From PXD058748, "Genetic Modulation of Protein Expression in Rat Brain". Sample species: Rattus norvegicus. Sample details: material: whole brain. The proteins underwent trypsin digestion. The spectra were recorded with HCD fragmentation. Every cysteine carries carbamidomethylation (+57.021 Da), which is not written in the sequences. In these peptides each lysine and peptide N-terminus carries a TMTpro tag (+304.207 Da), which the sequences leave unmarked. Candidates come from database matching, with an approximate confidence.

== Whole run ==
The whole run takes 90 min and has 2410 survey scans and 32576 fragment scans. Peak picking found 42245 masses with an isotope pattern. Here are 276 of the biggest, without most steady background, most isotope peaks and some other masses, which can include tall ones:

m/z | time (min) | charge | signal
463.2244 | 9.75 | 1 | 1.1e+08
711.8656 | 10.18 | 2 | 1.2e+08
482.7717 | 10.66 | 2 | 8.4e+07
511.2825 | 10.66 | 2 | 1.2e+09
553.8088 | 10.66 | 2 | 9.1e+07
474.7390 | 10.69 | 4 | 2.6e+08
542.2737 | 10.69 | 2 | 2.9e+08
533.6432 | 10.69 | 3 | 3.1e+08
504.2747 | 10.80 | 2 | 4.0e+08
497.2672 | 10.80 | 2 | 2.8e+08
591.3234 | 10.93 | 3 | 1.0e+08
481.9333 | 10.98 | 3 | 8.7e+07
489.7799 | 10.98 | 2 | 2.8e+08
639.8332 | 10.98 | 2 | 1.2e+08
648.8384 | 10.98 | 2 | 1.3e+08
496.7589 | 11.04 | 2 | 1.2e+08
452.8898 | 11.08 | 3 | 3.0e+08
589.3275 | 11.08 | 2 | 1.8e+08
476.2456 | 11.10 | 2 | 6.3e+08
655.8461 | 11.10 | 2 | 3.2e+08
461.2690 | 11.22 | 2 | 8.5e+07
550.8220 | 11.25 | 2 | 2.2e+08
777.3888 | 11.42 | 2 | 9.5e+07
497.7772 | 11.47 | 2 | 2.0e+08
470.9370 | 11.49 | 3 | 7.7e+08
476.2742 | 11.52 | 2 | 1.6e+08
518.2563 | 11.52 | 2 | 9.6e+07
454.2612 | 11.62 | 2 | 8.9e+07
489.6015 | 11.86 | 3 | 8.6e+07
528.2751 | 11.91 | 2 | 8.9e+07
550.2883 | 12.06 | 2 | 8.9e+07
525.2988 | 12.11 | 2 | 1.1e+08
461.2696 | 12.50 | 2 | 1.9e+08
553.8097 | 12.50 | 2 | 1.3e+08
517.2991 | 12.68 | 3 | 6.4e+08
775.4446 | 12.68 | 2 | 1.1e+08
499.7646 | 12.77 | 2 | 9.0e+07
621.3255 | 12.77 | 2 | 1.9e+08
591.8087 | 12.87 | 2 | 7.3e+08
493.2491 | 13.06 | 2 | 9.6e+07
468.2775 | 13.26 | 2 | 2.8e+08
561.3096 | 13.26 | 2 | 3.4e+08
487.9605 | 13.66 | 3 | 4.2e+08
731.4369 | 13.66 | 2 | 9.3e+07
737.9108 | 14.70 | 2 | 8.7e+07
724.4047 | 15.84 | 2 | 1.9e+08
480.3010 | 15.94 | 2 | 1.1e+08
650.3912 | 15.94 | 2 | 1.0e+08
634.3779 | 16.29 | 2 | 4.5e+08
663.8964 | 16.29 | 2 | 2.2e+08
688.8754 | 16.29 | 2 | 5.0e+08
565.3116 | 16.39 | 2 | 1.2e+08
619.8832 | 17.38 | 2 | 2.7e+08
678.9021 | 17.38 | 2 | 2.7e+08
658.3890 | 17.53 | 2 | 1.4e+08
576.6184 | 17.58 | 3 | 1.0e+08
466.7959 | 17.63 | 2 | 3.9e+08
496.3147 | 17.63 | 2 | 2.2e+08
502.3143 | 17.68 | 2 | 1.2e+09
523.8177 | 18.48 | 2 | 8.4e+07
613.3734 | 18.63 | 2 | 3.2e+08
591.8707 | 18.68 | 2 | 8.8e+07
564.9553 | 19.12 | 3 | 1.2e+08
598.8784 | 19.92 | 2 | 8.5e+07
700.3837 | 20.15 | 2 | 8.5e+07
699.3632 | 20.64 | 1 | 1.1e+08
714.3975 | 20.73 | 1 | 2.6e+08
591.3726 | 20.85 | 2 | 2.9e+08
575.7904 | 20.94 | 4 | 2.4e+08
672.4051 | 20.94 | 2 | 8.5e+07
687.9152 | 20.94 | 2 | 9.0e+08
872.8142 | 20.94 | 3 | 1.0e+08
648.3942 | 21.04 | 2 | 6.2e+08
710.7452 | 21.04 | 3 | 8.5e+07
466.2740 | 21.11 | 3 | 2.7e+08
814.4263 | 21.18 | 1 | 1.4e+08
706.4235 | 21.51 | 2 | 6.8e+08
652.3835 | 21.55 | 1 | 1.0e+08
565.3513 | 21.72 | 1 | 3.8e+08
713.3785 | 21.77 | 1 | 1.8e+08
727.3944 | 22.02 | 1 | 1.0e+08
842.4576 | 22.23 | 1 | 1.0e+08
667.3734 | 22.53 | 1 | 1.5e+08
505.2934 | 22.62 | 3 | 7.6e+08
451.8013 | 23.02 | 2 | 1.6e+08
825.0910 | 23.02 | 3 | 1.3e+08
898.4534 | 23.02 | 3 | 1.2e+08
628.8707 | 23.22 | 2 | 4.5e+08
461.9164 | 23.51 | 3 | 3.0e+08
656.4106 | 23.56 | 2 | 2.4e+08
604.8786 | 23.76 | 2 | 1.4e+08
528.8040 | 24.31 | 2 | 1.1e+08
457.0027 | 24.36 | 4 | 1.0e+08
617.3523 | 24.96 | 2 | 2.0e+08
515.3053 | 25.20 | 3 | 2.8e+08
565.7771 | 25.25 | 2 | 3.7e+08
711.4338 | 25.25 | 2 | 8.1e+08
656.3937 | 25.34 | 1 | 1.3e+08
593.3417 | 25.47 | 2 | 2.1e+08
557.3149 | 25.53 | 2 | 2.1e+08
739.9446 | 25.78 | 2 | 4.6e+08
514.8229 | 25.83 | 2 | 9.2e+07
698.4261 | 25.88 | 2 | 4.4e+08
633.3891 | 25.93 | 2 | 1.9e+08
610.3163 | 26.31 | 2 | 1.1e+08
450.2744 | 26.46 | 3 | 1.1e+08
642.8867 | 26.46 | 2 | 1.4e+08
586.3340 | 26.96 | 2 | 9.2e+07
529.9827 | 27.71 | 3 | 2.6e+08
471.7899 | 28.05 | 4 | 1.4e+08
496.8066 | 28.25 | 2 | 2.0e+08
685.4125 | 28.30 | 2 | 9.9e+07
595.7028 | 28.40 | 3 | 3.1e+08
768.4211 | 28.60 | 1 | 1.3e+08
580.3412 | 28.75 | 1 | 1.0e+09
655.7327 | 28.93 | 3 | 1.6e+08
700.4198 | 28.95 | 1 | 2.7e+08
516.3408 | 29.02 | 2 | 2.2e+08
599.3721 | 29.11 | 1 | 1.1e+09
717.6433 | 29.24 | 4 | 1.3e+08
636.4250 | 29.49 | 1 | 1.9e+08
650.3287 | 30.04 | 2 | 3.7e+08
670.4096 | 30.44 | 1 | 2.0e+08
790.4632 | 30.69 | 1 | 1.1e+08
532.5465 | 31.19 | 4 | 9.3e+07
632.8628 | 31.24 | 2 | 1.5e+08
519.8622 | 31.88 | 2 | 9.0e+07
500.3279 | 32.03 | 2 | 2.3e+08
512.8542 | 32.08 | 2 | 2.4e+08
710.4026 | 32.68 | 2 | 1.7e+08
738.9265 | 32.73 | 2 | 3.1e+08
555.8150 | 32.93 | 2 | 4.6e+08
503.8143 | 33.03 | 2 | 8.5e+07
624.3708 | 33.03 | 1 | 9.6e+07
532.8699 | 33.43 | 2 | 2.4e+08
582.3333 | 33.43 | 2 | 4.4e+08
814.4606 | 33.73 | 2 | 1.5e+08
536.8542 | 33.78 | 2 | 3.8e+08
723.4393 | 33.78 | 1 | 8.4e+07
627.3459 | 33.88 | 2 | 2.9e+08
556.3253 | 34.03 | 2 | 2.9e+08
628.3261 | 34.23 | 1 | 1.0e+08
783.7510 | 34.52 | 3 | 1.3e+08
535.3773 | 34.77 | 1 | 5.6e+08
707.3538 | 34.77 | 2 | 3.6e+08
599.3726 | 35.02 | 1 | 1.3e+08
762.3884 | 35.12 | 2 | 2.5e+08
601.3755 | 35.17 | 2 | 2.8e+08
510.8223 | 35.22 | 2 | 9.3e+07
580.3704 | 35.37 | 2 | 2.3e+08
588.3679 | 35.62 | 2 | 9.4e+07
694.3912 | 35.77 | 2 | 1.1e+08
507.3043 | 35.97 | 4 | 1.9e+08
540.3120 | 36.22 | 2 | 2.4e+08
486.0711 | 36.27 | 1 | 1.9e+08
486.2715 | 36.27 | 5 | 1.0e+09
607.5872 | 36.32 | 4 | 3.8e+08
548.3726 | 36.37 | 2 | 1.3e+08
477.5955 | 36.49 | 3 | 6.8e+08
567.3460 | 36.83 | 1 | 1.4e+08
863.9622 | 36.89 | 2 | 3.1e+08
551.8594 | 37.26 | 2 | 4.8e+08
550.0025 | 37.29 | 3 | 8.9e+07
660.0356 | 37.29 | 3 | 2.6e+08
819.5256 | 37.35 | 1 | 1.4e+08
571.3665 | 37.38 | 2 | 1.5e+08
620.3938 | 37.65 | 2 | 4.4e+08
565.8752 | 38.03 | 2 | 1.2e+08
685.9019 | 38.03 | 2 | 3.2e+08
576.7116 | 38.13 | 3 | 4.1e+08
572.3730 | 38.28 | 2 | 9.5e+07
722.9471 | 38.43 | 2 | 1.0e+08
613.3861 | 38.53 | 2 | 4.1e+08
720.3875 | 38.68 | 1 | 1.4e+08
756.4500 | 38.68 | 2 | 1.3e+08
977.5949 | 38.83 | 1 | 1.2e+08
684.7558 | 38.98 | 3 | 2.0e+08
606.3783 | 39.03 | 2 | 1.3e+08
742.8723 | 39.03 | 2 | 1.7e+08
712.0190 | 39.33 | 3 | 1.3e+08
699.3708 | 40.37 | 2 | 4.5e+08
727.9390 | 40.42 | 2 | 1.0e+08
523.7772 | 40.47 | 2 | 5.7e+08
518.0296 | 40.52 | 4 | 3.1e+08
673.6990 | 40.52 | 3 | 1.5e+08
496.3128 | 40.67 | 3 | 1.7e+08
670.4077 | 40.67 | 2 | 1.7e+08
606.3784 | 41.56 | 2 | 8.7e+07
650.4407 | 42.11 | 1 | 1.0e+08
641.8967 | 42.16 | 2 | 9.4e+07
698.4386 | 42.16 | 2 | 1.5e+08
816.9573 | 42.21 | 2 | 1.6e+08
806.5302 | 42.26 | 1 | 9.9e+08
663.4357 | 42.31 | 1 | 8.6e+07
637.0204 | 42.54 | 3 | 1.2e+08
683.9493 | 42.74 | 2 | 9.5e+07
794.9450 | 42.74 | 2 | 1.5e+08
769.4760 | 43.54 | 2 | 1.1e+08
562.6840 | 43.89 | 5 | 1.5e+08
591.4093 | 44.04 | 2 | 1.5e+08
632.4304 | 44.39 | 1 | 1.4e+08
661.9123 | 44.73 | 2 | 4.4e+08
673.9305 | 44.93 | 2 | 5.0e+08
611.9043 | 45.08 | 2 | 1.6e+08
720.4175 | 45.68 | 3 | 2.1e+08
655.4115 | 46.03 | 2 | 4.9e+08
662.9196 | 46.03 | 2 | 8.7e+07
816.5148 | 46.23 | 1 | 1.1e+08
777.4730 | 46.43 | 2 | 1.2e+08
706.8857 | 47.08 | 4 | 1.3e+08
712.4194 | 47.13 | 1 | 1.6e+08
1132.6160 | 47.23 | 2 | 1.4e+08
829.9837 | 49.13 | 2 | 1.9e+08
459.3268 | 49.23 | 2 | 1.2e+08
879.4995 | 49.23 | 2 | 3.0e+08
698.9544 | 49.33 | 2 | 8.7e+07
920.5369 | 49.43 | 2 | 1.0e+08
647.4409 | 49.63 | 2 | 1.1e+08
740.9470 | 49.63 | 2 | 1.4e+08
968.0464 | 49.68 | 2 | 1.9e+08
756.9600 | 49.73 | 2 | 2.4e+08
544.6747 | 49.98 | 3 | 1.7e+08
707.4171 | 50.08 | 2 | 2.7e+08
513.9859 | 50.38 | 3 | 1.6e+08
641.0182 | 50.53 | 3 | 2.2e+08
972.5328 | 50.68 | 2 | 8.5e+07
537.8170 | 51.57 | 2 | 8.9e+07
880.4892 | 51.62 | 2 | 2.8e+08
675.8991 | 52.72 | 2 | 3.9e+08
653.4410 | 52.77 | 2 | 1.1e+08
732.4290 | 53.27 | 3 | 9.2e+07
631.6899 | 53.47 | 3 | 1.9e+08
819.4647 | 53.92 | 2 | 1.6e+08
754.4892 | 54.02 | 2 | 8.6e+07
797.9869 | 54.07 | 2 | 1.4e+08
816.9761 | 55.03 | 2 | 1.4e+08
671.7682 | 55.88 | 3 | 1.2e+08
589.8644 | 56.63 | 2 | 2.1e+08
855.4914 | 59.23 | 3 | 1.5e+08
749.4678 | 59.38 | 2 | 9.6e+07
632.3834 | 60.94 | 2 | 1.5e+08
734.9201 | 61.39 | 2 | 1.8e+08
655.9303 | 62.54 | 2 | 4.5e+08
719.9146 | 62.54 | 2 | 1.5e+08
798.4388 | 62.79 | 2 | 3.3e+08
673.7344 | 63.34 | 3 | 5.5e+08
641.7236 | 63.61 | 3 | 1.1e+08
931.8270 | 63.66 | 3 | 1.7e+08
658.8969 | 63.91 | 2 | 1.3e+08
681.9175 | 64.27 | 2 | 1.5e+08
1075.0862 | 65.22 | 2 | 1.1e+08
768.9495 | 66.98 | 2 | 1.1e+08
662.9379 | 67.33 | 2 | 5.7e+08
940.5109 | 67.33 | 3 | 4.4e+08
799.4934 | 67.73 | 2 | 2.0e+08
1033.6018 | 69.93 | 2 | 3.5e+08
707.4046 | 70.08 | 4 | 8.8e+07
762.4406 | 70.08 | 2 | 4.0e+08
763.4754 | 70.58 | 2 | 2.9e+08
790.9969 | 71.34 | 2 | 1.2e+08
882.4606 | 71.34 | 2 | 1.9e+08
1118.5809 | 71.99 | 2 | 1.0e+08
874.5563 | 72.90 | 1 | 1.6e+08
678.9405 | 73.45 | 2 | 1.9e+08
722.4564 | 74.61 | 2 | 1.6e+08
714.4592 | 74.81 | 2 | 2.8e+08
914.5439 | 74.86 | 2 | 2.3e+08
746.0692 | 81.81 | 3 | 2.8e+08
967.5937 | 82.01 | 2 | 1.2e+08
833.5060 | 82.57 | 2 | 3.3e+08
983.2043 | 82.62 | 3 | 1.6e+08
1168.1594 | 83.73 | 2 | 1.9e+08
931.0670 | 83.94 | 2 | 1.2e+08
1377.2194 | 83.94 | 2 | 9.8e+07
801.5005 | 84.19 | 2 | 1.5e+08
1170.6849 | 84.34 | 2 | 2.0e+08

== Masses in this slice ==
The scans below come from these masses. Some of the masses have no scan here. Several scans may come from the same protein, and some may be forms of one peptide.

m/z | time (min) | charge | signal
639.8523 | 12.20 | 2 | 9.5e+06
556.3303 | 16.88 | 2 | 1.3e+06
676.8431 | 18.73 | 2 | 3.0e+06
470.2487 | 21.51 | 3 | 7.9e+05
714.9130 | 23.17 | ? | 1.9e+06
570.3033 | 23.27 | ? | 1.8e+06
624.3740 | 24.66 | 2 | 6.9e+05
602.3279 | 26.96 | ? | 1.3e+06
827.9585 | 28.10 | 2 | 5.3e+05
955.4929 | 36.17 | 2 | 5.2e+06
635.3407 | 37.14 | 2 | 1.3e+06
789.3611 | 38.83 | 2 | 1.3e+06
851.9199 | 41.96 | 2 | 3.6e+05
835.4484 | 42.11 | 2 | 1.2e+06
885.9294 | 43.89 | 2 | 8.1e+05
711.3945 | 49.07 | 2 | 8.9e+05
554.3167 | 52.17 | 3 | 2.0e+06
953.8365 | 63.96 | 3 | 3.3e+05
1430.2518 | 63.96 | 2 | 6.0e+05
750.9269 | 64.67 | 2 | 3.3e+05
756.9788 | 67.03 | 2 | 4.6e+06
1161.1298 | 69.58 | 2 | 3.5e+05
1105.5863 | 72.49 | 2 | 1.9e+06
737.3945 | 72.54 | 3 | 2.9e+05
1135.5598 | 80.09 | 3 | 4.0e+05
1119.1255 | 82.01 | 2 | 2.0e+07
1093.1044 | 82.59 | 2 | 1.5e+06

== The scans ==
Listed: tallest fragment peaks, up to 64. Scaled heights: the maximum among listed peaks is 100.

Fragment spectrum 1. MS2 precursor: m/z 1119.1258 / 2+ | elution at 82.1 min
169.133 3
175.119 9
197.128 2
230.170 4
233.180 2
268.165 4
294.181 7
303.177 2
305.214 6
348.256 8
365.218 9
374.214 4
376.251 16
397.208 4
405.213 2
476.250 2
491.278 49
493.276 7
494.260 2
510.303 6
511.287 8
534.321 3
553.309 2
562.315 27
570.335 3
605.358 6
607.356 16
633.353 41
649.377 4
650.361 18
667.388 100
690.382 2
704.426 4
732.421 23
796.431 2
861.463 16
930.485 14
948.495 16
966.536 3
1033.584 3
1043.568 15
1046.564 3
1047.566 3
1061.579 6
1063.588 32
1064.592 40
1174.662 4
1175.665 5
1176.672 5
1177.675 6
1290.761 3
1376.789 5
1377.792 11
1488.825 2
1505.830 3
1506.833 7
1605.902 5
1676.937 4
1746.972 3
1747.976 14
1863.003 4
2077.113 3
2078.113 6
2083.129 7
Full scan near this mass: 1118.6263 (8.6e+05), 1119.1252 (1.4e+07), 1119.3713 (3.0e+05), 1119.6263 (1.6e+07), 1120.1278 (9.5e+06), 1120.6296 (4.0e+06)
Peptide call: ADAAVESLIPGLEPPVAQR, 0.99
From: AP2-associated protein kinase 1 (Aak1, A0A8I6A6D5)
Peak annotations: [(175.119, "y1"), (303.177, "y2"), (374.214, "y3"), (570.335, "y5"), (667.388, "y6"), (796.431, "y7"), (966.536, "y9"), (1063.588, "y10"), (1176.672, "y11"), (1376.789, "y13"), (1505.830, "y14"), (1746.972, "y17"), (376.251, "b1"), (491.278, "b2"), (562.315, "b3"), (633.353, "b4"), (732.421, "b5"), (861.463, "b6"), (948.495, "b7"), (1061.579, "b8"), (1174.662, "b9"), (553.309, "y5-NH3"), (650.361, "y6-NH3"), (1046.564, "y10-NH3"), (930.485, "b7-H2O"), (1043.568, "b8-H2O"), (348.256, "a1"), (534.321, "a3"), (605.358, "a4"), (704.426, "a5"), (1033.584, "a8"), (169.133, "PV-CO internal"), (197.128, "PV internal"), (268.165, "IPG internal"), (294.181, "PPV internal"), (365.218, "PPVA internal"), (397.208, "PGLE internal"), (493.276, "PPVAQ internal"), (494.260, "PGLEP internal"), (305.214, "intact tag"), (1047.566, "y10-NH3 isotope"), (1064.592, "y10 isotope"), (1175.665, "b9 isotope"), (1177.675, "y11 isotope")]

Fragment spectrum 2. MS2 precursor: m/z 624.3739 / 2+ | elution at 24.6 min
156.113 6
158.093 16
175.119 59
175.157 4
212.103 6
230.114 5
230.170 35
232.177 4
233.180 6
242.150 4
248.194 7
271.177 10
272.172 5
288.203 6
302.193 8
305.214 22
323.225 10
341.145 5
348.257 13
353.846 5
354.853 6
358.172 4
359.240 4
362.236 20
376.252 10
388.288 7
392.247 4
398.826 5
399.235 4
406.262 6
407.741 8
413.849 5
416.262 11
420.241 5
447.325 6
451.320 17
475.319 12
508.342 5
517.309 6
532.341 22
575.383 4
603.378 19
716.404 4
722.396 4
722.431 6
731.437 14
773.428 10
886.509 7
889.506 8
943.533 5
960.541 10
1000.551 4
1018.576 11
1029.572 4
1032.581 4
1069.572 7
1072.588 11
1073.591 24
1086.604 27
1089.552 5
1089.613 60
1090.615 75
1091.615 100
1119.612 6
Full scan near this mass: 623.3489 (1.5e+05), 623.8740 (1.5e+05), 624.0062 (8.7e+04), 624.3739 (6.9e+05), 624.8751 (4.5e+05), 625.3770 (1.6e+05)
Peptide call: GLGAQTGALR, 0.99
From: a variant or close relative of Disco-interacting protein 2 homolog C (Dip2c, D3ZZB0)
Peak annotations: [(175.119, "y1"), (288.203, "y2"), (359.240, "y3"), (416.262, "y4"), (517.309, "y5"), (716.404, "y7"), (773.428, "y8"), (886.509, "y9"), (362.236, "b1"), (475.319, "b2"), (532.341, "b3"), (603.378, "b4"), (731.437, "b5"), (889.506, "b7"), (960.541, "b8"), (158.093, "y1-NH3"), (271.177, "y2-NH3"), (399.235, "y4-NH3"), (447.325, "a2"), (575.383, "a4"), (212.103, "TGA-H2O internal"), (230.114, "TGA internal"), (242.150, "LGA internal"), (358.172, "GAQT internal"), (305.214, "intact tag")]

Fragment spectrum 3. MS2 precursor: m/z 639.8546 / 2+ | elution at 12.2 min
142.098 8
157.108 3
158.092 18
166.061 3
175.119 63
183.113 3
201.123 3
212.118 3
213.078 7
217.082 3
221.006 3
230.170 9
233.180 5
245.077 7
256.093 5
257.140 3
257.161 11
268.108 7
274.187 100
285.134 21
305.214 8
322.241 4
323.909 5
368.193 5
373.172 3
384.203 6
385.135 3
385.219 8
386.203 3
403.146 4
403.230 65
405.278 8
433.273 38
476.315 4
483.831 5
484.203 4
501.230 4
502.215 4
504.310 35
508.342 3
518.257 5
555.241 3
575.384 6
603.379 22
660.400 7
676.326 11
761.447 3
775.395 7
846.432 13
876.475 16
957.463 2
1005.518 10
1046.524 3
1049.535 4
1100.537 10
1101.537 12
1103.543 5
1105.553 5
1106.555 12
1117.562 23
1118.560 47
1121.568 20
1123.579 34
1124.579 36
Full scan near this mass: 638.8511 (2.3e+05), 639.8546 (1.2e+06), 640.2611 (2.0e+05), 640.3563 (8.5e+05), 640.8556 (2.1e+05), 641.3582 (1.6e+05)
Peptide call: AAGRTDEVR, 0.90
From: Rabenosyn, RAB effector (Rbsn, D3ZL11)
Peak annotations: [(175.119, "y1"), (274.187, "y2"), (403.230, "y3"), (518.257, "y4"), (775.395, "y6"), (504.310, "b3"), (660.400, "b4"), (761.447, "b5"), (876.475, "b6"), (1005.518, "b7"), (157.108, "y1-H2O"), (158.092, "y1-NH3"), (257.161, "y2-NH3"), (385.219, "y3-H2O"), (386.203, "y3-NH3"), (501.230, "y4-NH3"), (476.315, "a3"), (217.082, "TD internal"), (245.077, "DE internal"), (305.214, "intact tag")]

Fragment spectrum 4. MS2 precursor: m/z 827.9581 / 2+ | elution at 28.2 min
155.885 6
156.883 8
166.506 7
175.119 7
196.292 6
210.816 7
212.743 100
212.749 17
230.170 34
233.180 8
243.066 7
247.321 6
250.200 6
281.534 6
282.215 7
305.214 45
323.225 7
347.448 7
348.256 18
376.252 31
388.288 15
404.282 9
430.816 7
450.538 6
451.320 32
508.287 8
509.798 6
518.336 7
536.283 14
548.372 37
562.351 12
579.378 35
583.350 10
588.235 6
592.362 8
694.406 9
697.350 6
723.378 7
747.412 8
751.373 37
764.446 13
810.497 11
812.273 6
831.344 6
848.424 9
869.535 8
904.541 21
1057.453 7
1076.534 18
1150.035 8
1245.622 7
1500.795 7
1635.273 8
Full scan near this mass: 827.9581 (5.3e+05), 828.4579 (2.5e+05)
Peptide call: ACTNPIDQK, 0.99
From: General transcription factor 3C polypeptide 5 (Gtf3c5, A1L1K6)
Peak annotations: [(451.320, "y1"), (579.378, "y2"), (694.406, "y3"), (904.541, "y5"), (509.798, "y6^2"), (376.252, "b1"), (536.283, "b2"), (751.373, "b4"), (848.424, "b5"), (1076.534, "b7"), (562.351, "y2-NH3"), (348.256, "a1"), (508.287, "a2"), (723.378, "a4"), (305.214, "intact tag")]

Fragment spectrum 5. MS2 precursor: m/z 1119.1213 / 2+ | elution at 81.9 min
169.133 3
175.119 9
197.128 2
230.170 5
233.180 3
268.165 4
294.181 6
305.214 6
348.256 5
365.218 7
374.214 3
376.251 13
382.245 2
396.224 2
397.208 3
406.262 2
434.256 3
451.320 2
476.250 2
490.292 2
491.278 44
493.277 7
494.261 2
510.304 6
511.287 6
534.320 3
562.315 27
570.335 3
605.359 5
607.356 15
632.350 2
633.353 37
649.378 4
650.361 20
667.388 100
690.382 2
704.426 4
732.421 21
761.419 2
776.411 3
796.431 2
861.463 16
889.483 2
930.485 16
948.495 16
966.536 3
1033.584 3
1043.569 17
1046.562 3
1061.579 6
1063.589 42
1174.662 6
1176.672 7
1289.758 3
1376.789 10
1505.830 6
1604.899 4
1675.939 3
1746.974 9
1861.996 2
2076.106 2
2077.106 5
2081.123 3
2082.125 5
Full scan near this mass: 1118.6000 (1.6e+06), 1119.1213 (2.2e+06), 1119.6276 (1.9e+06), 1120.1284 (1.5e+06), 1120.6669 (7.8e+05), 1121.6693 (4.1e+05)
The same precursor as scan 1 and at about the same time. Recurring here: scan 1's y6, y7, y9, y10, y11, y13, y14 and y17.
Peptide call: ADAAVESLIPGLEPPVAQR, 0.99
From: AP2-associated protein kinase 1 (Aak1, A0A8I6A6D5)
Peak annotations: [(175.119, "y1"), (374.214, "y3"), (570.335, "y5"), (667.388, "y6"), (796.431, "y7"), (966.536, "y9"), (1063.589, "y10"), (1176.672, "y11"), (1289.758, "y12"), (1376.789, "y13"), (1505.830, "y14"), (1604.899, "y15"), (1675.939, "y16"), (1746.974, "y17"), (1861.996, "y18"), (376.251, "b1"), (491.278, "b2"), (562.315, "b3"), (633.353, "b4"), (732.421, "b5"), (861.463, "b6"), (948.495, "b7"), (1061.579, "b8"), (1174.662, "b9"), (650.361, "y6-NH3"), (1046.562, "y10-NH3"), (930.485, "b7-H2O"), (1043.569, "b8-H2O"), (348.256, "a1"), (534.320, "a3"), (605.359, "a4"), (704.426, "a5"), (1033.584, "a8"), (169.133, "PV-CO internal"), (197.128, "PV internal"), (268.165, "IPG internal"), (294.181, "PPV internal"), (365.218, "PPVA internal"), (396.224, "PVAQ internal"), (397.208, "PGLE internal"), (493.277, "PPVAQ internal"), (494.261, "PGLEP internal"), (305.214, "intact tag")]

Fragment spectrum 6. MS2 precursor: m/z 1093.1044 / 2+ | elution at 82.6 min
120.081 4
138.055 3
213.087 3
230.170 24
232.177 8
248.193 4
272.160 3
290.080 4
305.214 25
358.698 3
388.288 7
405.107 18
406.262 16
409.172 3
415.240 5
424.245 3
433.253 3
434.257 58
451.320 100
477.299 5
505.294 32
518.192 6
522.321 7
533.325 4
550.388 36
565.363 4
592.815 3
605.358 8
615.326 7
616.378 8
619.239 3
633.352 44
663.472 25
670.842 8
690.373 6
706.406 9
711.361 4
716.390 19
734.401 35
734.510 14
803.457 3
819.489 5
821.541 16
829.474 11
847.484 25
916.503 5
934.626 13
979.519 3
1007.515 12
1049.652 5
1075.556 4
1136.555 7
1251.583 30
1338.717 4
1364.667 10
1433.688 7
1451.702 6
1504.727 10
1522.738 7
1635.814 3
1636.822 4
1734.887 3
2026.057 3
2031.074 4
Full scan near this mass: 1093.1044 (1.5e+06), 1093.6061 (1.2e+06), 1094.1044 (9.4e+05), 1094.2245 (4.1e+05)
Peptide call: EAQTLCEDLSALVK, 0.99
From: Dystonin (Dst, A0A8I5ZQD4)
Peak annotations: [(451.320, "y1"), (550.388, "y2"), (663.472, "y3"), (734.510, "y4"), (821.541, "y5"), (934.626, "y6"), (1049.652, "y7"), (1338.717, "y9"), (434.257, "b1"), (505.294, "b2"), (633.352, "b3"), (734.401, "b4"), (847.484, "b5"), (1007.515, "b6"), (1136.555, "b7"), (1251.583, "b8"), (1364.667, "b9"), (1451.702, "b10"), (1522.738, "b11"), (1635.814, "b12"), (1734.887, "b13"), (716.390, "b4-H2O"), (829.474, "b5-H2O"), (1433.688, "b10-H2O"), (1504.727, "b11-H2O"), (406.262, "a1"), (477.299, "a2"), (605.358, "a3"), (706.406, "a4"), (819.489, "a5"), (979.519, "a6"), (272.160, "LSA internal"), (290.080, "CE internal"), (405.107, "CED internal"), (518.192, "LCED internal"), (305.214, "intact tag"), (1636.822, "b12 isotope")]

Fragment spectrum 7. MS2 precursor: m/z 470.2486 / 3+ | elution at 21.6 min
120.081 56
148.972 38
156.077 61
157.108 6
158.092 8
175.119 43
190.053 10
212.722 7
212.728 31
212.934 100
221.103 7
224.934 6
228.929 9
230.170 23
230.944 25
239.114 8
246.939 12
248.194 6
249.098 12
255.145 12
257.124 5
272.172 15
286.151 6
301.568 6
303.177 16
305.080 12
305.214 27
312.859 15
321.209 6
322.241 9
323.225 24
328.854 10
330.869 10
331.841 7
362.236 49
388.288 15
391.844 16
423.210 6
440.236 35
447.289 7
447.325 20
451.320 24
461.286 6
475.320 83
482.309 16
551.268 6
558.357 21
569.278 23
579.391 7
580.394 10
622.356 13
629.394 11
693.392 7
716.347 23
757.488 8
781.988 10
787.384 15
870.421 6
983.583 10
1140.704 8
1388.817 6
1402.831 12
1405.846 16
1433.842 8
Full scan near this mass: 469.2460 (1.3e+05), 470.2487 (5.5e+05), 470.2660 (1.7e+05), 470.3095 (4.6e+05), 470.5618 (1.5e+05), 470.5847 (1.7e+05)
Peptide call: GLM[Oxidation]AFEHQR, 0.99
From: Glucosidase II alpha subunit (Ganab, D3ZAN3)
Peak annotations: [(175.119, "y1"), (303.177, "y2"), (440.236, "y3"), (569.278, "y4"), (716.347, "y5"), (787.384, "y6"), (362.236, "b1"), (475.320, "b2"), (622.356, "b3"), (693.392, "b4"), (157.108, "y1-H2O"), (158.092, "y1-NH3"), (286.151, "y2-NH3"), (423.210, "y3-NH3"), (551.268, "y4-H2O"), (870.421, "y7-CH4SO"), (558.357, "b3-CH4SO"), (629.394, "b4-CH4SO"), (447.325, "a2"), (120.081, "imm(F)"), (305.214, "intact tag")]

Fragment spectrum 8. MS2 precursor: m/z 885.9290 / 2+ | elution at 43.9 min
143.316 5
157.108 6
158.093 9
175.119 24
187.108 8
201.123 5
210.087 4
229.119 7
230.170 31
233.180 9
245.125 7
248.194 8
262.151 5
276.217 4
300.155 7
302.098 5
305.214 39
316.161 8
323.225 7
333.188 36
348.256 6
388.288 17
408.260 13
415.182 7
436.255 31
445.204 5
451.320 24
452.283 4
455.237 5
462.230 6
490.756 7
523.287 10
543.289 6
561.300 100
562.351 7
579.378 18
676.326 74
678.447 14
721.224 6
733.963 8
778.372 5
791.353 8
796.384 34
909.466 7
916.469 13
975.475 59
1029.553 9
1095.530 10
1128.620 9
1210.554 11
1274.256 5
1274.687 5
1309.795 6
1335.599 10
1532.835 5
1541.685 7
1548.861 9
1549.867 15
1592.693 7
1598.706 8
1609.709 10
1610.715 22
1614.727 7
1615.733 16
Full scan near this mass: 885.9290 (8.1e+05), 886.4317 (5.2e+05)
Peptide call: MSGTDLADDVEASR, 0.99
From: Regulator of G-protein signaling 3 (Rgs3, P49797)
Peak annotations: [(175.119, "y1"), (262.151, "y2"), (333.188, "y3"), (462.230, "y4"), (561.300, "y5"), (676.326, "y6"), (791.353, "y7"), (975.475, "y9"), (1335.599, "y13"), (436.255, "b1"), (523.287, "b2"), (796.384, "b5"), (909.466, "b6"), (1095.530, "b8"), (1210.554, "b9"), (157.108, "y1-H2O"), (158.093, "y1-NH3"), (245.125, "y2-NH3"), (316.161, "y3-NH3"), (445.204, "y4-NH3"), (543.289, "y5-H2O"), (778.372, "b5-H2O"), (408.260, "a1"), (201.123, "DL-CO internal"), (229.119, "DL internal"), (300.155, "DLA internal"), (302.098, "ADD internal"), (415.182, "DLAD internal"), (305.214, "intact tag")]

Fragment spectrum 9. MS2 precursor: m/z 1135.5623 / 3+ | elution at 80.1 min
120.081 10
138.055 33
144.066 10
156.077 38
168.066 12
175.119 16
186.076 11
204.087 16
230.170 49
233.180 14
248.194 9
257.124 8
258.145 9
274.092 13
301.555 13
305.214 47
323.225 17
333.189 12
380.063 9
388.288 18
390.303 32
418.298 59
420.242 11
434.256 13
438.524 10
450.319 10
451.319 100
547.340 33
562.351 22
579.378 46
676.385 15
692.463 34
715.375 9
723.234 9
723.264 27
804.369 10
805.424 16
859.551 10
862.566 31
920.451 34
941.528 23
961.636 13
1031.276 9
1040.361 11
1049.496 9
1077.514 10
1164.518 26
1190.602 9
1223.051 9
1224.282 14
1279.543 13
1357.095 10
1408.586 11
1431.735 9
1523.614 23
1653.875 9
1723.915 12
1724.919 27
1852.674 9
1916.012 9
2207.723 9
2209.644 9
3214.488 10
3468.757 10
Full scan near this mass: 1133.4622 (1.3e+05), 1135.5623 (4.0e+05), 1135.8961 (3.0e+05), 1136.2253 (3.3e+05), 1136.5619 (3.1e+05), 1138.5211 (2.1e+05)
Peptide call: LEEEDEDDEDGERGCTFLVGLIQK, 0.99
From: Calpain-2 catalytic subunit (Capn2, Q07009)
Peak annotations: [(451.319, "y1"), (579.378, "y2"), (692.463, "y3"), (862.566, "y5"), (961.636, "y6"), (941.528, "y14^2"), (418.298, "b1"), (547.340, "b2"), (676.385, "b3"), (805.424, "b4"), (920.451, "b5"), (1049.496, "b6"), (1164.518, "b7"), (1279.543, "b8"), (1408.586, "b9"), (1523.614, "b10"), (1357.095, "b21^2"), (562.351, "y2-NH3"), (390.303, "a1"), (120.081, "imm(F)"), (305.214, "intact tag")]

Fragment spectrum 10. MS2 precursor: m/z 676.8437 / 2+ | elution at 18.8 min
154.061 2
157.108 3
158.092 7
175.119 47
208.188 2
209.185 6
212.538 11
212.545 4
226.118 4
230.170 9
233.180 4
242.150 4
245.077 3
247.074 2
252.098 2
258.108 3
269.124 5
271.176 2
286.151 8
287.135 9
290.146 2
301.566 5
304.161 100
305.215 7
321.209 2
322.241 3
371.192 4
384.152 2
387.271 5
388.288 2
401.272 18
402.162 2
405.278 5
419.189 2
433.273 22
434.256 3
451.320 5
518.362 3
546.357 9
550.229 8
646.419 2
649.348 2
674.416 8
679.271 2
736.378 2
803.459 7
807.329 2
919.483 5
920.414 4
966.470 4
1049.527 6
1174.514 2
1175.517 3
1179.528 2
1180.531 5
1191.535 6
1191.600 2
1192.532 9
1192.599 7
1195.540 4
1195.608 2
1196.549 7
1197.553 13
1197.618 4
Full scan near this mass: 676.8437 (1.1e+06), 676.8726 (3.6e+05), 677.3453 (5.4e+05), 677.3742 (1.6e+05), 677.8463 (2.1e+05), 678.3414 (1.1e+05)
Peptide call: QLQEMDER, 0.99
From: Formin-binding protein 1-like (Fnbp1l, Q2HWF0)
Peak annotations: [(175.119, "y1"), (304.161, "y2"), (419.189, "y3"), (550.229, "y4"), (679.271, "y5"), (807.329, "y6"), (920.414, "y7"), (433.273, "b1"), (546.357, "b2"), (674.416, "b3"), (803.459, "b4"), (1049.527, "b6"), (157.108, "y1-H2O"), (158.092, "y1-NH3"), (286.151, "y2-H2O"), (287.135, "y2-NH3"), (402.162, "y3-NH3"), (405.278, "a1"), (518.362, "a2"), (646.419, "a3"), (242.150, "LQ internal"), (245.077, "DE internal"), (247.074, "MD internal"), (258.108, "QE internal"), (371.192, "LQE internal"), (305.215, "intact tag")]
Probably co-isolated: EGSASTEVLR, 2+, precursor 676.87. Ions: y3 387.271, b4 649.348, b5 736.378, y9 919.483, b7 966.470

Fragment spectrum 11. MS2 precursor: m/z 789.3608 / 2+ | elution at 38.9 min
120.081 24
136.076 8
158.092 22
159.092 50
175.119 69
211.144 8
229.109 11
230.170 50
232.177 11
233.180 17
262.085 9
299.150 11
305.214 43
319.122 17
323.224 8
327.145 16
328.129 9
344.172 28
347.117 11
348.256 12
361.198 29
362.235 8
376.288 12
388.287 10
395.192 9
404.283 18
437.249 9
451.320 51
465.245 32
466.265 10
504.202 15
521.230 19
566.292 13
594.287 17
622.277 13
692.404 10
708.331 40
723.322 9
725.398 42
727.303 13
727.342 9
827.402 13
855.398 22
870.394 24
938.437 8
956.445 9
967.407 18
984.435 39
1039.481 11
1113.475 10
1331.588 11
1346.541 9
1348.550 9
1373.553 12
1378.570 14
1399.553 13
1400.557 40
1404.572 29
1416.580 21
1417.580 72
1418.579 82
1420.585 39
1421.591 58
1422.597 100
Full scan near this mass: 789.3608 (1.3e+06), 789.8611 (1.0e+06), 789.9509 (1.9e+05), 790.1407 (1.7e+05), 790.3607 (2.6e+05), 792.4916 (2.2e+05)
Peptide call: CENFTTCWR, 0.99
From: Dystonin (Dst, A0A8I5ZQD4)
Peak annotations: [(175.119, "y1"), (361.198, "y2"), (521.230, "y3"), (622.277, "y4"), (723.322, "y5"), (870.394, "y6"), (984.435, "y7"), (1113.475, "y8"), (465.245, "b1"), (594.287, "b2"), (708.331, "b3"), (855.398, "b4"), (956.445, "b5"), (158.092, "y1-NH3"), (344.172, "y2-NH3"), (504.202, "y3-NH3"), (967.407, "y7-NH3"), (938.437, "b5-H2O"), (1039.481, "b6-H2O"), (437.249, "a1"), (566.292, "a2"), (827.402, "a4"), (120.081, "imm(F)"), (159.092, "imm(W)"), (305.214, "intact tag")]

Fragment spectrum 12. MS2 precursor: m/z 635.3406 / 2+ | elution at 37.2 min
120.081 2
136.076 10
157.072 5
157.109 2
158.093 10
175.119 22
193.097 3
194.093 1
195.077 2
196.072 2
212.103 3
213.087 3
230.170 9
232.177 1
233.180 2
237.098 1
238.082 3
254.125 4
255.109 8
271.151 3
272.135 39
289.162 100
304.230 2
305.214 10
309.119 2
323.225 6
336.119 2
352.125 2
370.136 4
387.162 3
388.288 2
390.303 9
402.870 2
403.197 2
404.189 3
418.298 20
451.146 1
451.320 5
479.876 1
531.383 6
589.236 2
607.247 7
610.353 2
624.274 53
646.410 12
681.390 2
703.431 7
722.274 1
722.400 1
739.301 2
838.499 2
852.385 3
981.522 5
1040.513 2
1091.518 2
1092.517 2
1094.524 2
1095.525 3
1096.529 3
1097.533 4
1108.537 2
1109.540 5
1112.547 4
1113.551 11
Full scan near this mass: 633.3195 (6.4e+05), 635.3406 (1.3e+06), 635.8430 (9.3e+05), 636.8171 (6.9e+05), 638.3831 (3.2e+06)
Peptide call: LLDGYDNR, 0.99
From: Gamma-aminobutyric acid receptor subunit alpha-1 (Gabra1, P62813) (or a close relative)
Peak annotations: [(175.119, "y1"), (289.162, "y2"), (404.189, "y3"), (624.274, "y5"), (739.301, "y6"), (852.385, "y7"), (418.298, "b1"), (531.383, "b2"), (646.410, "b3"), (703.431, "b4"), (981.522, "b6"), (157.109, "y1-H2O"), (158.093, "y1-NH3"), (271.151, "y2-H2O"), (272.135, "y2-NH3"), (387.162, "y3-NH3"), (607.247, "y5-NH3"), (722.274, "y6-NH3"), (390.303, "a1"), (336.119, "DGY internal"), (451.146, "DGYD internal"), (136.076, "imm(Y)"), (305.214, "intact tag")]

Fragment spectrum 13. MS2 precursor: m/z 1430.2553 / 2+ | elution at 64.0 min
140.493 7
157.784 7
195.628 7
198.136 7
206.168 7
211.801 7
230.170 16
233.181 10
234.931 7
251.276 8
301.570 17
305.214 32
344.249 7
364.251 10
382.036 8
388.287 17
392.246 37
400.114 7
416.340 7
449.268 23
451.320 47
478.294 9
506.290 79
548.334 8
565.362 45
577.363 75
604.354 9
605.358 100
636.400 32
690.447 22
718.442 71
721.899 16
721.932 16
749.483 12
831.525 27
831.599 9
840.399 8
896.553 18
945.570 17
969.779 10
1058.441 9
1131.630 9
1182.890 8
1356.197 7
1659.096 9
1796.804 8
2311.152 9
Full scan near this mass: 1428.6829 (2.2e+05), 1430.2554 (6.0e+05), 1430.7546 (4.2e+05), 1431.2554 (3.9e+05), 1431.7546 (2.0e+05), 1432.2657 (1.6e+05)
Peptide call: SGGVILNGEGTDTNTQDFLANK, 0.99
From: Dystonin (Dst, A0A8I5ZQD4)
Peak annotations: [(451.320, "y1"), (565.362, "y2"), (636.400, "y3"), (749.483, "y4"), (896.553, "y5"), (392.246, "b1"), (449.268, "b2"), (506.290, "b3"), (605.358, "b4"), (718.442, "b5"), (831.525, "b6"), (945.570, "b7"), (1131.630, "b9"), (548.334, "y2-NH3"), (364.251, "a1"), (478.294, "a3"), (577.363, "a4"), (690.447, "a5"), (305.214, "intact tag")]

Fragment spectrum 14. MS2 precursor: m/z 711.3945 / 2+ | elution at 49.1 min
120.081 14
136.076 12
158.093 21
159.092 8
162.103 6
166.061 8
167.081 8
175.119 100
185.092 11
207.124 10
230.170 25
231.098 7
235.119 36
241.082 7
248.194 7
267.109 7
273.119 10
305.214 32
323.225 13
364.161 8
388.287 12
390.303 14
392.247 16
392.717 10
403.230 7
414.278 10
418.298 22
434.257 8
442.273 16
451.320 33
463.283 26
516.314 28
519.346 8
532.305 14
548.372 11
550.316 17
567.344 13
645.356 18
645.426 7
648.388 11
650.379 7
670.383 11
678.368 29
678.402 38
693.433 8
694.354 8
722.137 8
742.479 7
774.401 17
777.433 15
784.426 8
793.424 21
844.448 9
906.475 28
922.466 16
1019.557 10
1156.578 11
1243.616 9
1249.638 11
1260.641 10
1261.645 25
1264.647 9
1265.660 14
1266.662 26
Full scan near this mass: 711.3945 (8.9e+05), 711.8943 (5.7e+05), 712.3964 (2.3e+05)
Peptide call: LTEEELLDR, 0.99
From: a variant or close relative of AP2-associated protein kinase 1 (Aak1, A0A8I6A6D5)
Peak annotations: [(175.119, "y1"), (403.230, "y3"), (516.314, "y4"), (645.356, "y5"), (774.401, "y6"), (418.298, "b1"), (519.346, "b2"), (648.388, "b3"), (777.433, "b4"), (906.475, "b5"), (1019.557, "b6"), (158.093, "y1-NH3"), (273.119, "y2-NH3"), (390.303, "a1"), (305.214, "intact tag")]

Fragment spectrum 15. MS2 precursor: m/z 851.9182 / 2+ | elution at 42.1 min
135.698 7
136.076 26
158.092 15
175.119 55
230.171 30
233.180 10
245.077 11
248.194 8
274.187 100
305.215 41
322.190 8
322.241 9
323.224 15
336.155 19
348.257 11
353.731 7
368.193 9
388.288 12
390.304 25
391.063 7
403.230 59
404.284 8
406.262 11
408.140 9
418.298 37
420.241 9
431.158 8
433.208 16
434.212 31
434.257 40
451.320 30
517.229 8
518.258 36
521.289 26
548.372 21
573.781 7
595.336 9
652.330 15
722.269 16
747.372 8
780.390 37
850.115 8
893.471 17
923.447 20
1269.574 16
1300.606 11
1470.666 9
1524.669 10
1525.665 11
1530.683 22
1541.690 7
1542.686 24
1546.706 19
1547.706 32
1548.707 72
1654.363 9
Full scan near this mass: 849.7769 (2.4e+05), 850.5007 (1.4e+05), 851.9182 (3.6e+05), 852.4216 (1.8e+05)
Peptide call: ESMQLYEDEVR, 0.99
From: Synemin (Synm, G3V9G5)
Peak annotations: [(175.119, "y1"), (274.187, "y2"), (403.230, "y3"), (518.258, "y4"), (923.447, "y7"), (1269.574, "y10"), (434.257, "b1"), (521.289, "b2"), (652.330, "b3"), (780.390, "b4"), (893.471, "b5"), (1300.606, "b8"), (158.092, "y1-NH3"), (406.262, "a1"), (245.077, "ED internal"), (408.140, "YED internal"), (136.076, "imm(Y)"), (305.215, "intact tag")]

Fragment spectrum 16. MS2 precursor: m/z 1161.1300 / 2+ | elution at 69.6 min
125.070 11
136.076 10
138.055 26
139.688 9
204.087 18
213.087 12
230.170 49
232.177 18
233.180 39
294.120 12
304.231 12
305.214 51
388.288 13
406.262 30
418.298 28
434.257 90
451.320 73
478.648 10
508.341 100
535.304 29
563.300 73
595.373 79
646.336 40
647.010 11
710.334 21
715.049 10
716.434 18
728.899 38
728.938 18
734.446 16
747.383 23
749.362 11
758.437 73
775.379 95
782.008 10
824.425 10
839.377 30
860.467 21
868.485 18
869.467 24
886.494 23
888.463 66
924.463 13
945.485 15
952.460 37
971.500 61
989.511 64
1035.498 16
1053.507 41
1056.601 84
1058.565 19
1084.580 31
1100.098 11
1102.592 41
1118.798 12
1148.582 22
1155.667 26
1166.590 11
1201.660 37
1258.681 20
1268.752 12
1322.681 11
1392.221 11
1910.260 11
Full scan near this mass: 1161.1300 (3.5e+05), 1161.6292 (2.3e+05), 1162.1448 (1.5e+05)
Peptide call: EEM[Oxidation]ELTLVGLQYSGK, 0.99
From: ADP-ribosylation factor-like protein 8B (Arl8b, Q66HA6)
Peak annotations: [(451.320, "y1"), (508.341, "y2"), (595.373, "y3"), (758.437, "y4"), (886.494, "y5"), (1056.601, "y7"), (1155.667, "y8"), (1268.752, "y9"), (434.257, "b1"), (563.300, "b2"), (710.334, "b3"), (839.377, "b4"), (952.460, "b5"), (1053.507, "b6"), (1166.590, "b7"), (1322.681, "b9"), (868.485, "y5-H2O"), (869.467, "y5-NH3"), (646.336, "b3-CH4SO"), (775.379, "b4-CH4SO"), (888.463, "b5-CH4SO"), (989.511, "b6-CH4SO"), (1035.498, "b6-H2O"), (1102.592, "b7-CH4SO"), (1148.582, "b7-H2O"), (1201.660, "b8-CH4SO"), (1258.681, "b9-CH4SO"), (406.262, "a1"), (535.304, "a2"), (924.463, "a5"), (136.076, "imm(Y)"), (305.214, "intact tag")]

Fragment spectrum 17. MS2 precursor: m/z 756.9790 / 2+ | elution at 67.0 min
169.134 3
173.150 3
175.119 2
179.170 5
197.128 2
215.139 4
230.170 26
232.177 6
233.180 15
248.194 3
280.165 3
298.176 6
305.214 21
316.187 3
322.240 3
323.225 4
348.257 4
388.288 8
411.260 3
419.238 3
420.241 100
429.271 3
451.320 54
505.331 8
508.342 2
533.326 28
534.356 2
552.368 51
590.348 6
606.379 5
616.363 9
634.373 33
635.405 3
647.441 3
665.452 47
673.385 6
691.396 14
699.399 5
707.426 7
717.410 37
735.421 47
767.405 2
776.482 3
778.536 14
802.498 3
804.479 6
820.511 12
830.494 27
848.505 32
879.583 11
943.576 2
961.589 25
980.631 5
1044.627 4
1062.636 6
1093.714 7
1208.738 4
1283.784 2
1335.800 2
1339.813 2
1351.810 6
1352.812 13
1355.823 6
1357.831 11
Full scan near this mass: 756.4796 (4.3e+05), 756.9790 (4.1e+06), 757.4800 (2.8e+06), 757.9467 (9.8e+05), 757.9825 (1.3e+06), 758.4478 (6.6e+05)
Peptide call: DLTTILTK, 0.99
From: Spectrin repeat containing nuclear envelope protein 1 (Syne1, A0ABK0LEP2)
Peak annotations: [(451.320, "y1"), (552.368, "y2"), (665.452, "y3"), (778.536, "y4"), (879.583, "y5"), (980.631, "y6"), (1093.714, "y7"), (420.241, "b1"), (533.326, "b2"), (634.373, "b3"), (735.421, "b4"), (848.505, "b5"), (961.589, "b6"), (1062.636, "b7"), (534.356, "y2-H2O"), (647.441, "y3-H2O"), (616.363, "b3-H2O"), (717.410, "b4-H2O"), (830.494, "b5-H2O"), (943.576, "b6-H2O"), (1044.627, "b7-H2O"), (505.331, "a2"), (606.379, "a3"), (707.426, "a4"), (820.511, "a5"), (197.128, "LT-H2O internal"), (215.139, "LT internal"), (298.176, "LTT-H2O internal"), (316.187, "LTT internal"), (429.271, "LTTI internal"), (305.214, "intact tag")]

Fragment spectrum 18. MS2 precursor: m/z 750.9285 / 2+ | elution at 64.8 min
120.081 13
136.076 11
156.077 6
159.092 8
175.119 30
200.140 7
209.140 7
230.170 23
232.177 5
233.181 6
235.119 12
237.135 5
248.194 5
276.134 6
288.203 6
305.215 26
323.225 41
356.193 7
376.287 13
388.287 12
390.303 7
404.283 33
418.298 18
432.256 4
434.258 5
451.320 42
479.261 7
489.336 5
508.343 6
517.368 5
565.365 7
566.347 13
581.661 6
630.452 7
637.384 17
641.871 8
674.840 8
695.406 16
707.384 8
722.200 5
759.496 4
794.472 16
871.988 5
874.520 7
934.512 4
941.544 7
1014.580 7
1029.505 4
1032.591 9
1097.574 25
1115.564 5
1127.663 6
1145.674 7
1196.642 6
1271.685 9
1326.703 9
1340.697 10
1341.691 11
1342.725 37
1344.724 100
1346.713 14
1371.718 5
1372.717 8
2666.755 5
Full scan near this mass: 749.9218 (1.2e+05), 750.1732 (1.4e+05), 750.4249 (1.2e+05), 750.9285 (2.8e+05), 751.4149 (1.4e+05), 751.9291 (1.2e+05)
Peptide call: VYQVFQSVAR, 0.99
From: 2-methoxy-6-polyprenyl-1,4-benzoquinol methylase, mitochondrial (Coq5, Q4G064)
Peak annotations: [(175.119, "y1"), (432.256, "y4"), (707.384, "y6"), (934.512, "y8"), (1097.574, "y9"), (404.283, "b1"), (695.406, "b3"), (794.472, "b4"), (941.544, "b5"), (376.287, "a1"), (120.081, "imm(F)"), (136.076, "imm(Y)"), (305.215, "intact tag")]

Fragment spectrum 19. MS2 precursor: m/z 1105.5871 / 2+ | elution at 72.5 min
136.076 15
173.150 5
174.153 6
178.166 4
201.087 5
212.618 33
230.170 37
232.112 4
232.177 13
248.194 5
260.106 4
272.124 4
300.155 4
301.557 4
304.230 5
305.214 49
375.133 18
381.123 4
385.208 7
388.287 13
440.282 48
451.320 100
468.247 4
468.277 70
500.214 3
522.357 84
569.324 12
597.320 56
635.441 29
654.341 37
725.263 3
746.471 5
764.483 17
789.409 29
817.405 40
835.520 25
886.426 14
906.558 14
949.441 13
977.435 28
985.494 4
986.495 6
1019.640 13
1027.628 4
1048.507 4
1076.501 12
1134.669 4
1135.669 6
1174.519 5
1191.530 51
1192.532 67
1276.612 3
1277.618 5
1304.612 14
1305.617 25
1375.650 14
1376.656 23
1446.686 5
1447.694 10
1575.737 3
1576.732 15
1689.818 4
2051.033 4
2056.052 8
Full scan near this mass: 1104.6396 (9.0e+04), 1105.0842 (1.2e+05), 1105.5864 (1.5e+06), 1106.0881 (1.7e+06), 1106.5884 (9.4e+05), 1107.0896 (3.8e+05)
Peptide call: YEGYCVDLAAEIAK, 0.99
From: Glutamate receptor 2 (Gria2, P19491)
Peak annotations: [(451.320, "y1"), (522.357, "y2"), (635.441, "y3"), (764.483, "y4"), (835.520, "y5"), (906.558, "y6"), (1019.640, "y7"), (1134.669, "y8"), (468.277, "b1"), (597.320, "b2"), (654.341, "b3"), (817.405, "b4"), (977.435, "b5"), (1076.501, "b6"), (1191.530, "b7"), (1304.612, "b8"), (1375.650, "b9"), (1446.686, "b10"), (1575.737, "b11"), (746.471, "y4-H2O"), (440.282, "a1"), (569.324, "a2"), (789.409, "a4"), (949.441, "a5"), (1048.507, "a6"), (1276.612, "a8"), (201.087, "AE internal"), (232.112, "CV-CO internal"), (260.106, "CV internal"), (272.124, "AAE internal"), (300.155, "DLA internal"), (375.133, "CVD internal"), (381.123, "GYC internal"), (385.208, "LAAE internal"), (136.076, "imm(Y)"), (305.214, "intact tag"), (1192.532, "b7 isotope"), (1277.618, "a8 isotope"), (1376.656, "b9 isotope")]

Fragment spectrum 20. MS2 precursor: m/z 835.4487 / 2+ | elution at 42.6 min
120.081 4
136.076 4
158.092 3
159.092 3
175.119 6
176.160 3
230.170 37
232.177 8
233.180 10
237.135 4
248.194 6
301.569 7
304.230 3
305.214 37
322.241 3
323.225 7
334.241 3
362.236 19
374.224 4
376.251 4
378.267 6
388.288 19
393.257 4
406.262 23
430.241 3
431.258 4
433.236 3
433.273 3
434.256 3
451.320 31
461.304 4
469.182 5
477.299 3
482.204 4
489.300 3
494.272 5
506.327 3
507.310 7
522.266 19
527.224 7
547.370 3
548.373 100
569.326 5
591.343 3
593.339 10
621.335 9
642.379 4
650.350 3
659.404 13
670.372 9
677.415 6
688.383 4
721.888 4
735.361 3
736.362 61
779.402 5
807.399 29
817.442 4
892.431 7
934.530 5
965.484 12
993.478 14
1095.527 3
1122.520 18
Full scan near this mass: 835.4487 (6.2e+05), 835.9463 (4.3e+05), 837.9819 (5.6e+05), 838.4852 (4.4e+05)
Peptide call: GCVDAWEPK, 0.99
From: Similar to putative RNA methyltransferase (Predicted) (Mrm3, A6HGV3)
Peak annotations: [(451.320, "y1"), (548.373, "y2"), (677.415, "y3"), (934.530, "y5"), (362.236, "b1"), (522.266, "b2"), (621.335, "b3"), (736.362, "b4"), (807.399, "b5"), (993.478, "b6"), (1122.520, "b7"), (659.404, "y3-H2O"), (334.241, "a1"), (494.272, "a2"), (593.339, "a3"), (779.402, "a5"), (965.484, "a6"), (159.092, "imm(W)"), (305.214, "intact tag")]

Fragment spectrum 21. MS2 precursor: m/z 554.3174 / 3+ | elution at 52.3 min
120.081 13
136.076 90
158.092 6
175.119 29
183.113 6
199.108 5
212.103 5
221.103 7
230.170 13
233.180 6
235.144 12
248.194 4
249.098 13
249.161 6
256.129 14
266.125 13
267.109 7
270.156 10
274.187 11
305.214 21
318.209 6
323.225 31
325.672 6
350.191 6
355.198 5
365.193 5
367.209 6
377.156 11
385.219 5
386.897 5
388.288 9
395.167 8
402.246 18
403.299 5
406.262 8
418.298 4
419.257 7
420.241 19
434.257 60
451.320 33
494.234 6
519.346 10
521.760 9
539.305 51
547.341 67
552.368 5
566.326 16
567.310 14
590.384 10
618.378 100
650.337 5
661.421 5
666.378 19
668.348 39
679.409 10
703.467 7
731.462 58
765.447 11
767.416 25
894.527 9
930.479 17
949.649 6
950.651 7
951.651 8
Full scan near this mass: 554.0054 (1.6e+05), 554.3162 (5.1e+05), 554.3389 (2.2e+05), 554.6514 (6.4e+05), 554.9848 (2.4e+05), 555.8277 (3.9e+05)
Peptide call: ELALYVEHQVR, 0.99
From: Phospholipase ABHD3 (Abhd3, D4A3D4)
Peak annotations: [(175.119, "y1"), (274.187, "y2"), (402.246, "y3"), (539.305, "y4"), (270.156, "y4^2"), (668.348, "y5"), (767.416, "y6"), (930.479, "y7"), (434.257, "b1"), (547.341, "b2"), (618.378, "b3"), (731.462, "b4"), (894.527, "b5"), (158.092, "y1-NH3"), (385.219, "y3-NH3"), (650.337, "y5-H2O"), (325.672, "y5-H2O^2"), (406.262, "a1"), (519.346, "a2"), (590.384, "a3"), (703.467, "a4"), (249.098, "EH-H2O internal"), (266.125, "HQ internal"), (267.109, "EH internal"), (365.193, "HQV internal"), (377.156, "EHQ-H2O internal"), (395.167, "EHQ internal"), (494.234, "VEHQ internal"), (136.076, "imm(Y)"), (305.214, "intact tag")]

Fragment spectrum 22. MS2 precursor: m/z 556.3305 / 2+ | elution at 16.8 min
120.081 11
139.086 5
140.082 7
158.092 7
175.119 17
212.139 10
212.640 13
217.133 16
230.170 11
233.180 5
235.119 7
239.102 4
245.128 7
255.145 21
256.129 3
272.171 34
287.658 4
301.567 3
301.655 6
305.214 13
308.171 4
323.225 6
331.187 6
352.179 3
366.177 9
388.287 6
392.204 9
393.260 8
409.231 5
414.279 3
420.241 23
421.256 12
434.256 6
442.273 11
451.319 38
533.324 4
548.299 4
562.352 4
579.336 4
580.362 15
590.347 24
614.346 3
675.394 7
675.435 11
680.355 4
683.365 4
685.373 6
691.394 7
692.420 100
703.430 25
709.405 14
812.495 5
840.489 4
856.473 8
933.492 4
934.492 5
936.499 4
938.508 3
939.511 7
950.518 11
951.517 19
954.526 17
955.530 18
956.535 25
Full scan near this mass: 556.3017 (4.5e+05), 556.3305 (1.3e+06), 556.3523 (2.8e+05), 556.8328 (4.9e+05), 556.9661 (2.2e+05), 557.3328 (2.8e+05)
Peptide call: DLGLHPR, 0.99
From: Disco-interacting protein 2 homolog C (Dip2c, D3ZZB0)
Peak annotations: [(175.119, "y1"), (272.171, "y2"), (409.231, "y3"), (579.336, "y5"), (692.420, "y6"), (420.241, "b1"), (533.324, "b2"), (590.347, "b3"), (703.430, "b4"), (840.489, "b5"), (158.092, "y1-NH3"), (255.145, "y2-NH3"), (392.204, "y3-NH3"), (675.394, "y6-NH3"), (562.352, "a3"), (675.435, "a4"), (812.495, "a5"), (235.119, "HP internal"), (308.171, "GLH internal"), (421.256, "LGLH internal"), (305.214, "intact tag")]

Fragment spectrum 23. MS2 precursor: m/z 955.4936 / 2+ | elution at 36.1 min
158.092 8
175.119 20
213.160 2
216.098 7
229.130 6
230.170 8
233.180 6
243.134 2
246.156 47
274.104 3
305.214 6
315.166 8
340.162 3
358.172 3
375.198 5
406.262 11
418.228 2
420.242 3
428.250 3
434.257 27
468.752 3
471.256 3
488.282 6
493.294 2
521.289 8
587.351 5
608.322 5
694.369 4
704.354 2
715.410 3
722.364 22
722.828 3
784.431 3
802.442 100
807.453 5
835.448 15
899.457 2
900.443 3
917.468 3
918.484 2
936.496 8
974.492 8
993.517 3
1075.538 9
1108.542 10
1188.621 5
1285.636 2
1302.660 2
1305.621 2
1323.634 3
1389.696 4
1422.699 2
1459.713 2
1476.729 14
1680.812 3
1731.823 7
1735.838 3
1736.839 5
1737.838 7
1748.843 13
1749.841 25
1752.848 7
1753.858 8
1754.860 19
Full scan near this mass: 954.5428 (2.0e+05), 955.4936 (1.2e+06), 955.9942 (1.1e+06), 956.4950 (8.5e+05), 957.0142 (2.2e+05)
Peptide call: ESSNLTGDSQVLEAR, 0.99
From: Spectrin repeat containing nuclear envelope protein 1 (Syne1, A0ABK0LEP2)
Peak annotations: [(175.119, "y1"), (246.156, "y2"), (375.198, "y3"), (488.282, "y4"), (587.351, "y5"), (715.410, "y6"), (802.442, "y7"), (917.468, "y8"), (974.492, "y9"), (1075.538, "y10"), (1188.621, "y11"), (1302.660, "y12"), (1389.696, "y13"), (1476.729, "y14"), (434.257, "b1"), (521.289, "b2"), (608.322, "b3"), (722.364, "b4"), (835.448, "b5"), (936.496, "b6"), (993.517, "b7"), (1108.542, "b8"), (1323.634, "b10"), (1422.699, "b11"), (158.092, "y1-NH3"), (229.130, "y2-NH3"), (358.172, "y3-NH3"), (471.256, "y4-NH3"), (784.431, "y7-H2O"), (899.457, "y8-H2O"), (900.443, "y8-NH3"), (1285.636, "y12-NH3"), (1459.713, "y14-NH3"), (704.354, "b4-H2O"), (918.484, "b6-H2O"), (1305.621, "b10-H2O"), (406.262, "a1"), (493.294, "a2"), (694.369, "a4"), (807.453, "a5"), (213.160, "VL internal"), (216.098, "SQ internal"), (243.134, "LE internal"), (274.104, "TGD internal"), (315.166, "SNL internal"), (428.250, "SQVL internal"), (305.214, "intact tag")]

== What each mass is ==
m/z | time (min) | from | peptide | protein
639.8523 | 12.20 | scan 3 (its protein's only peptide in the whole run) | AAGRTDEVR | Rbsn (rests on one peptide)
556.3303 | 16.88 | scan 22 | DLGLHPR | Dip2c
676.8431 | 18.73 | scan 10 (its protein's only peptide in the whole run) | QLQEMDER | Fnbp1l (rests on one peptide)
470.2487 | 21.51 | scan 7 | GLM[Oxidation]AFEHQR | Ganab
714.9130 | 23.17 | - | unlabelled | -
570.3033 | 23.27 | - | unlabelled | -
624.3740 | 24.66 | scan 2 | GLGAQTGALR | a variant or close relative of Dip2c
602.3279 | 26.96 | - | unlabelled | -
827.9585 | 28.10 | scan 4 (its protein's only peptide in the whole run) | ACTNPIDQK | Gtf3c5 (rests on one peptide)
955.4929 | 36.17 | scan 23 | ESSNLTGDSQVLEAR | Syne1
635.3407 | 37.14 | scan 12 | LLDGYDNR | Gabra1 (or a close relative)
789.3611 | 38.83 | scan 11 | CENFTTCWR | Dst
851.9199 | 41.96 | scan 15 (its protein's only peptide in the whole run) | ESMQLYEDEVR | Synm (rests on one peptide)
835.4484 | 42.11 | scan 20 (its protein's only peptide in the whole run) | GCVDAWEPK | Mrm3 (rests on one peptide)
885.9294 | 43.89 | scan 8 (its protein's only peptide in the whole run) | MSGTDLADDVEASR | Rgs3 (rests on one peptide)
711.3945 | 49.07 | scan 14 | LTEEELLDR | a variant or close relative of Aak1
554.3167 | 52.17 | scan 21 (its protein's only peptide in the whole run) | ELALYVEHQVR | Abhd3 (rests on one peptide)
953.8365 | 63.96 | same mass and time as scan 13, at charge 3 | SGGVILNGEGTDTNTQDFLANK | Dst
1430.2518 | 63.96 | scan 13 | SGGVILNGEGTDTNTQDFLANK | Dst
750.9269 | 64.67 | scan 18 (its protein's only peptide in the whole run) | VYQVFQSVAR | Coq5 (rests on one peptide)
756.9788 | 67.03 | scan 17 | DLTTILTK | Syne1
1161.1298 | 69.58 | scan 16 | EEM[Oxidation]ELTLVGLQYSGK | Arl8b
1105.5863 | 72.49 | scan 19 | YEGYCVDLAAEIAK | Gria2
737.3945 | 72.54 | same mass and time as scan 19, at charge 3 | YEGYCVDLAAEIAK | Gria2
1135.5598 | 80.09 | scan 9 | LEEEDEDDEDGERGCTFLVGLIQK | Capn2
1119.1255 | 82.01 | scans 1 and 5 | ADAAVESLIPGLEPPVAQR | Aak1
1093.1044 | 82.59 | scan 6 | EAQTLCEDLSALVK | Dst

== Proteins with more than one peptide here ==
- Scans 1, 5 and 14: 2 peptides of AP2-associated protein kinase 1 (Aak1, A0A8I6A6D5) or of its close relatives.
- Scans 2 and 22: 2 peptides of Disco-interacting protein 2 homolog C (Dip2c, D3ZZB0) or of its close relatives.
- Scans 6, 11 and 13: 3 peptides of Dystonin (Dst, A0A8I5ZQD4). These scans cover residues 351-359, 4550-4571 and 4888-4901 of its 7701 residues.
- Scans 17 and 23: 2 peptides of Spectrin repeat containing nuclear envelope protein 1 (Syne1, A0ABK0LEP2). These scans cover residues 2419-2433 and 5428-5435 of its 8820 residues.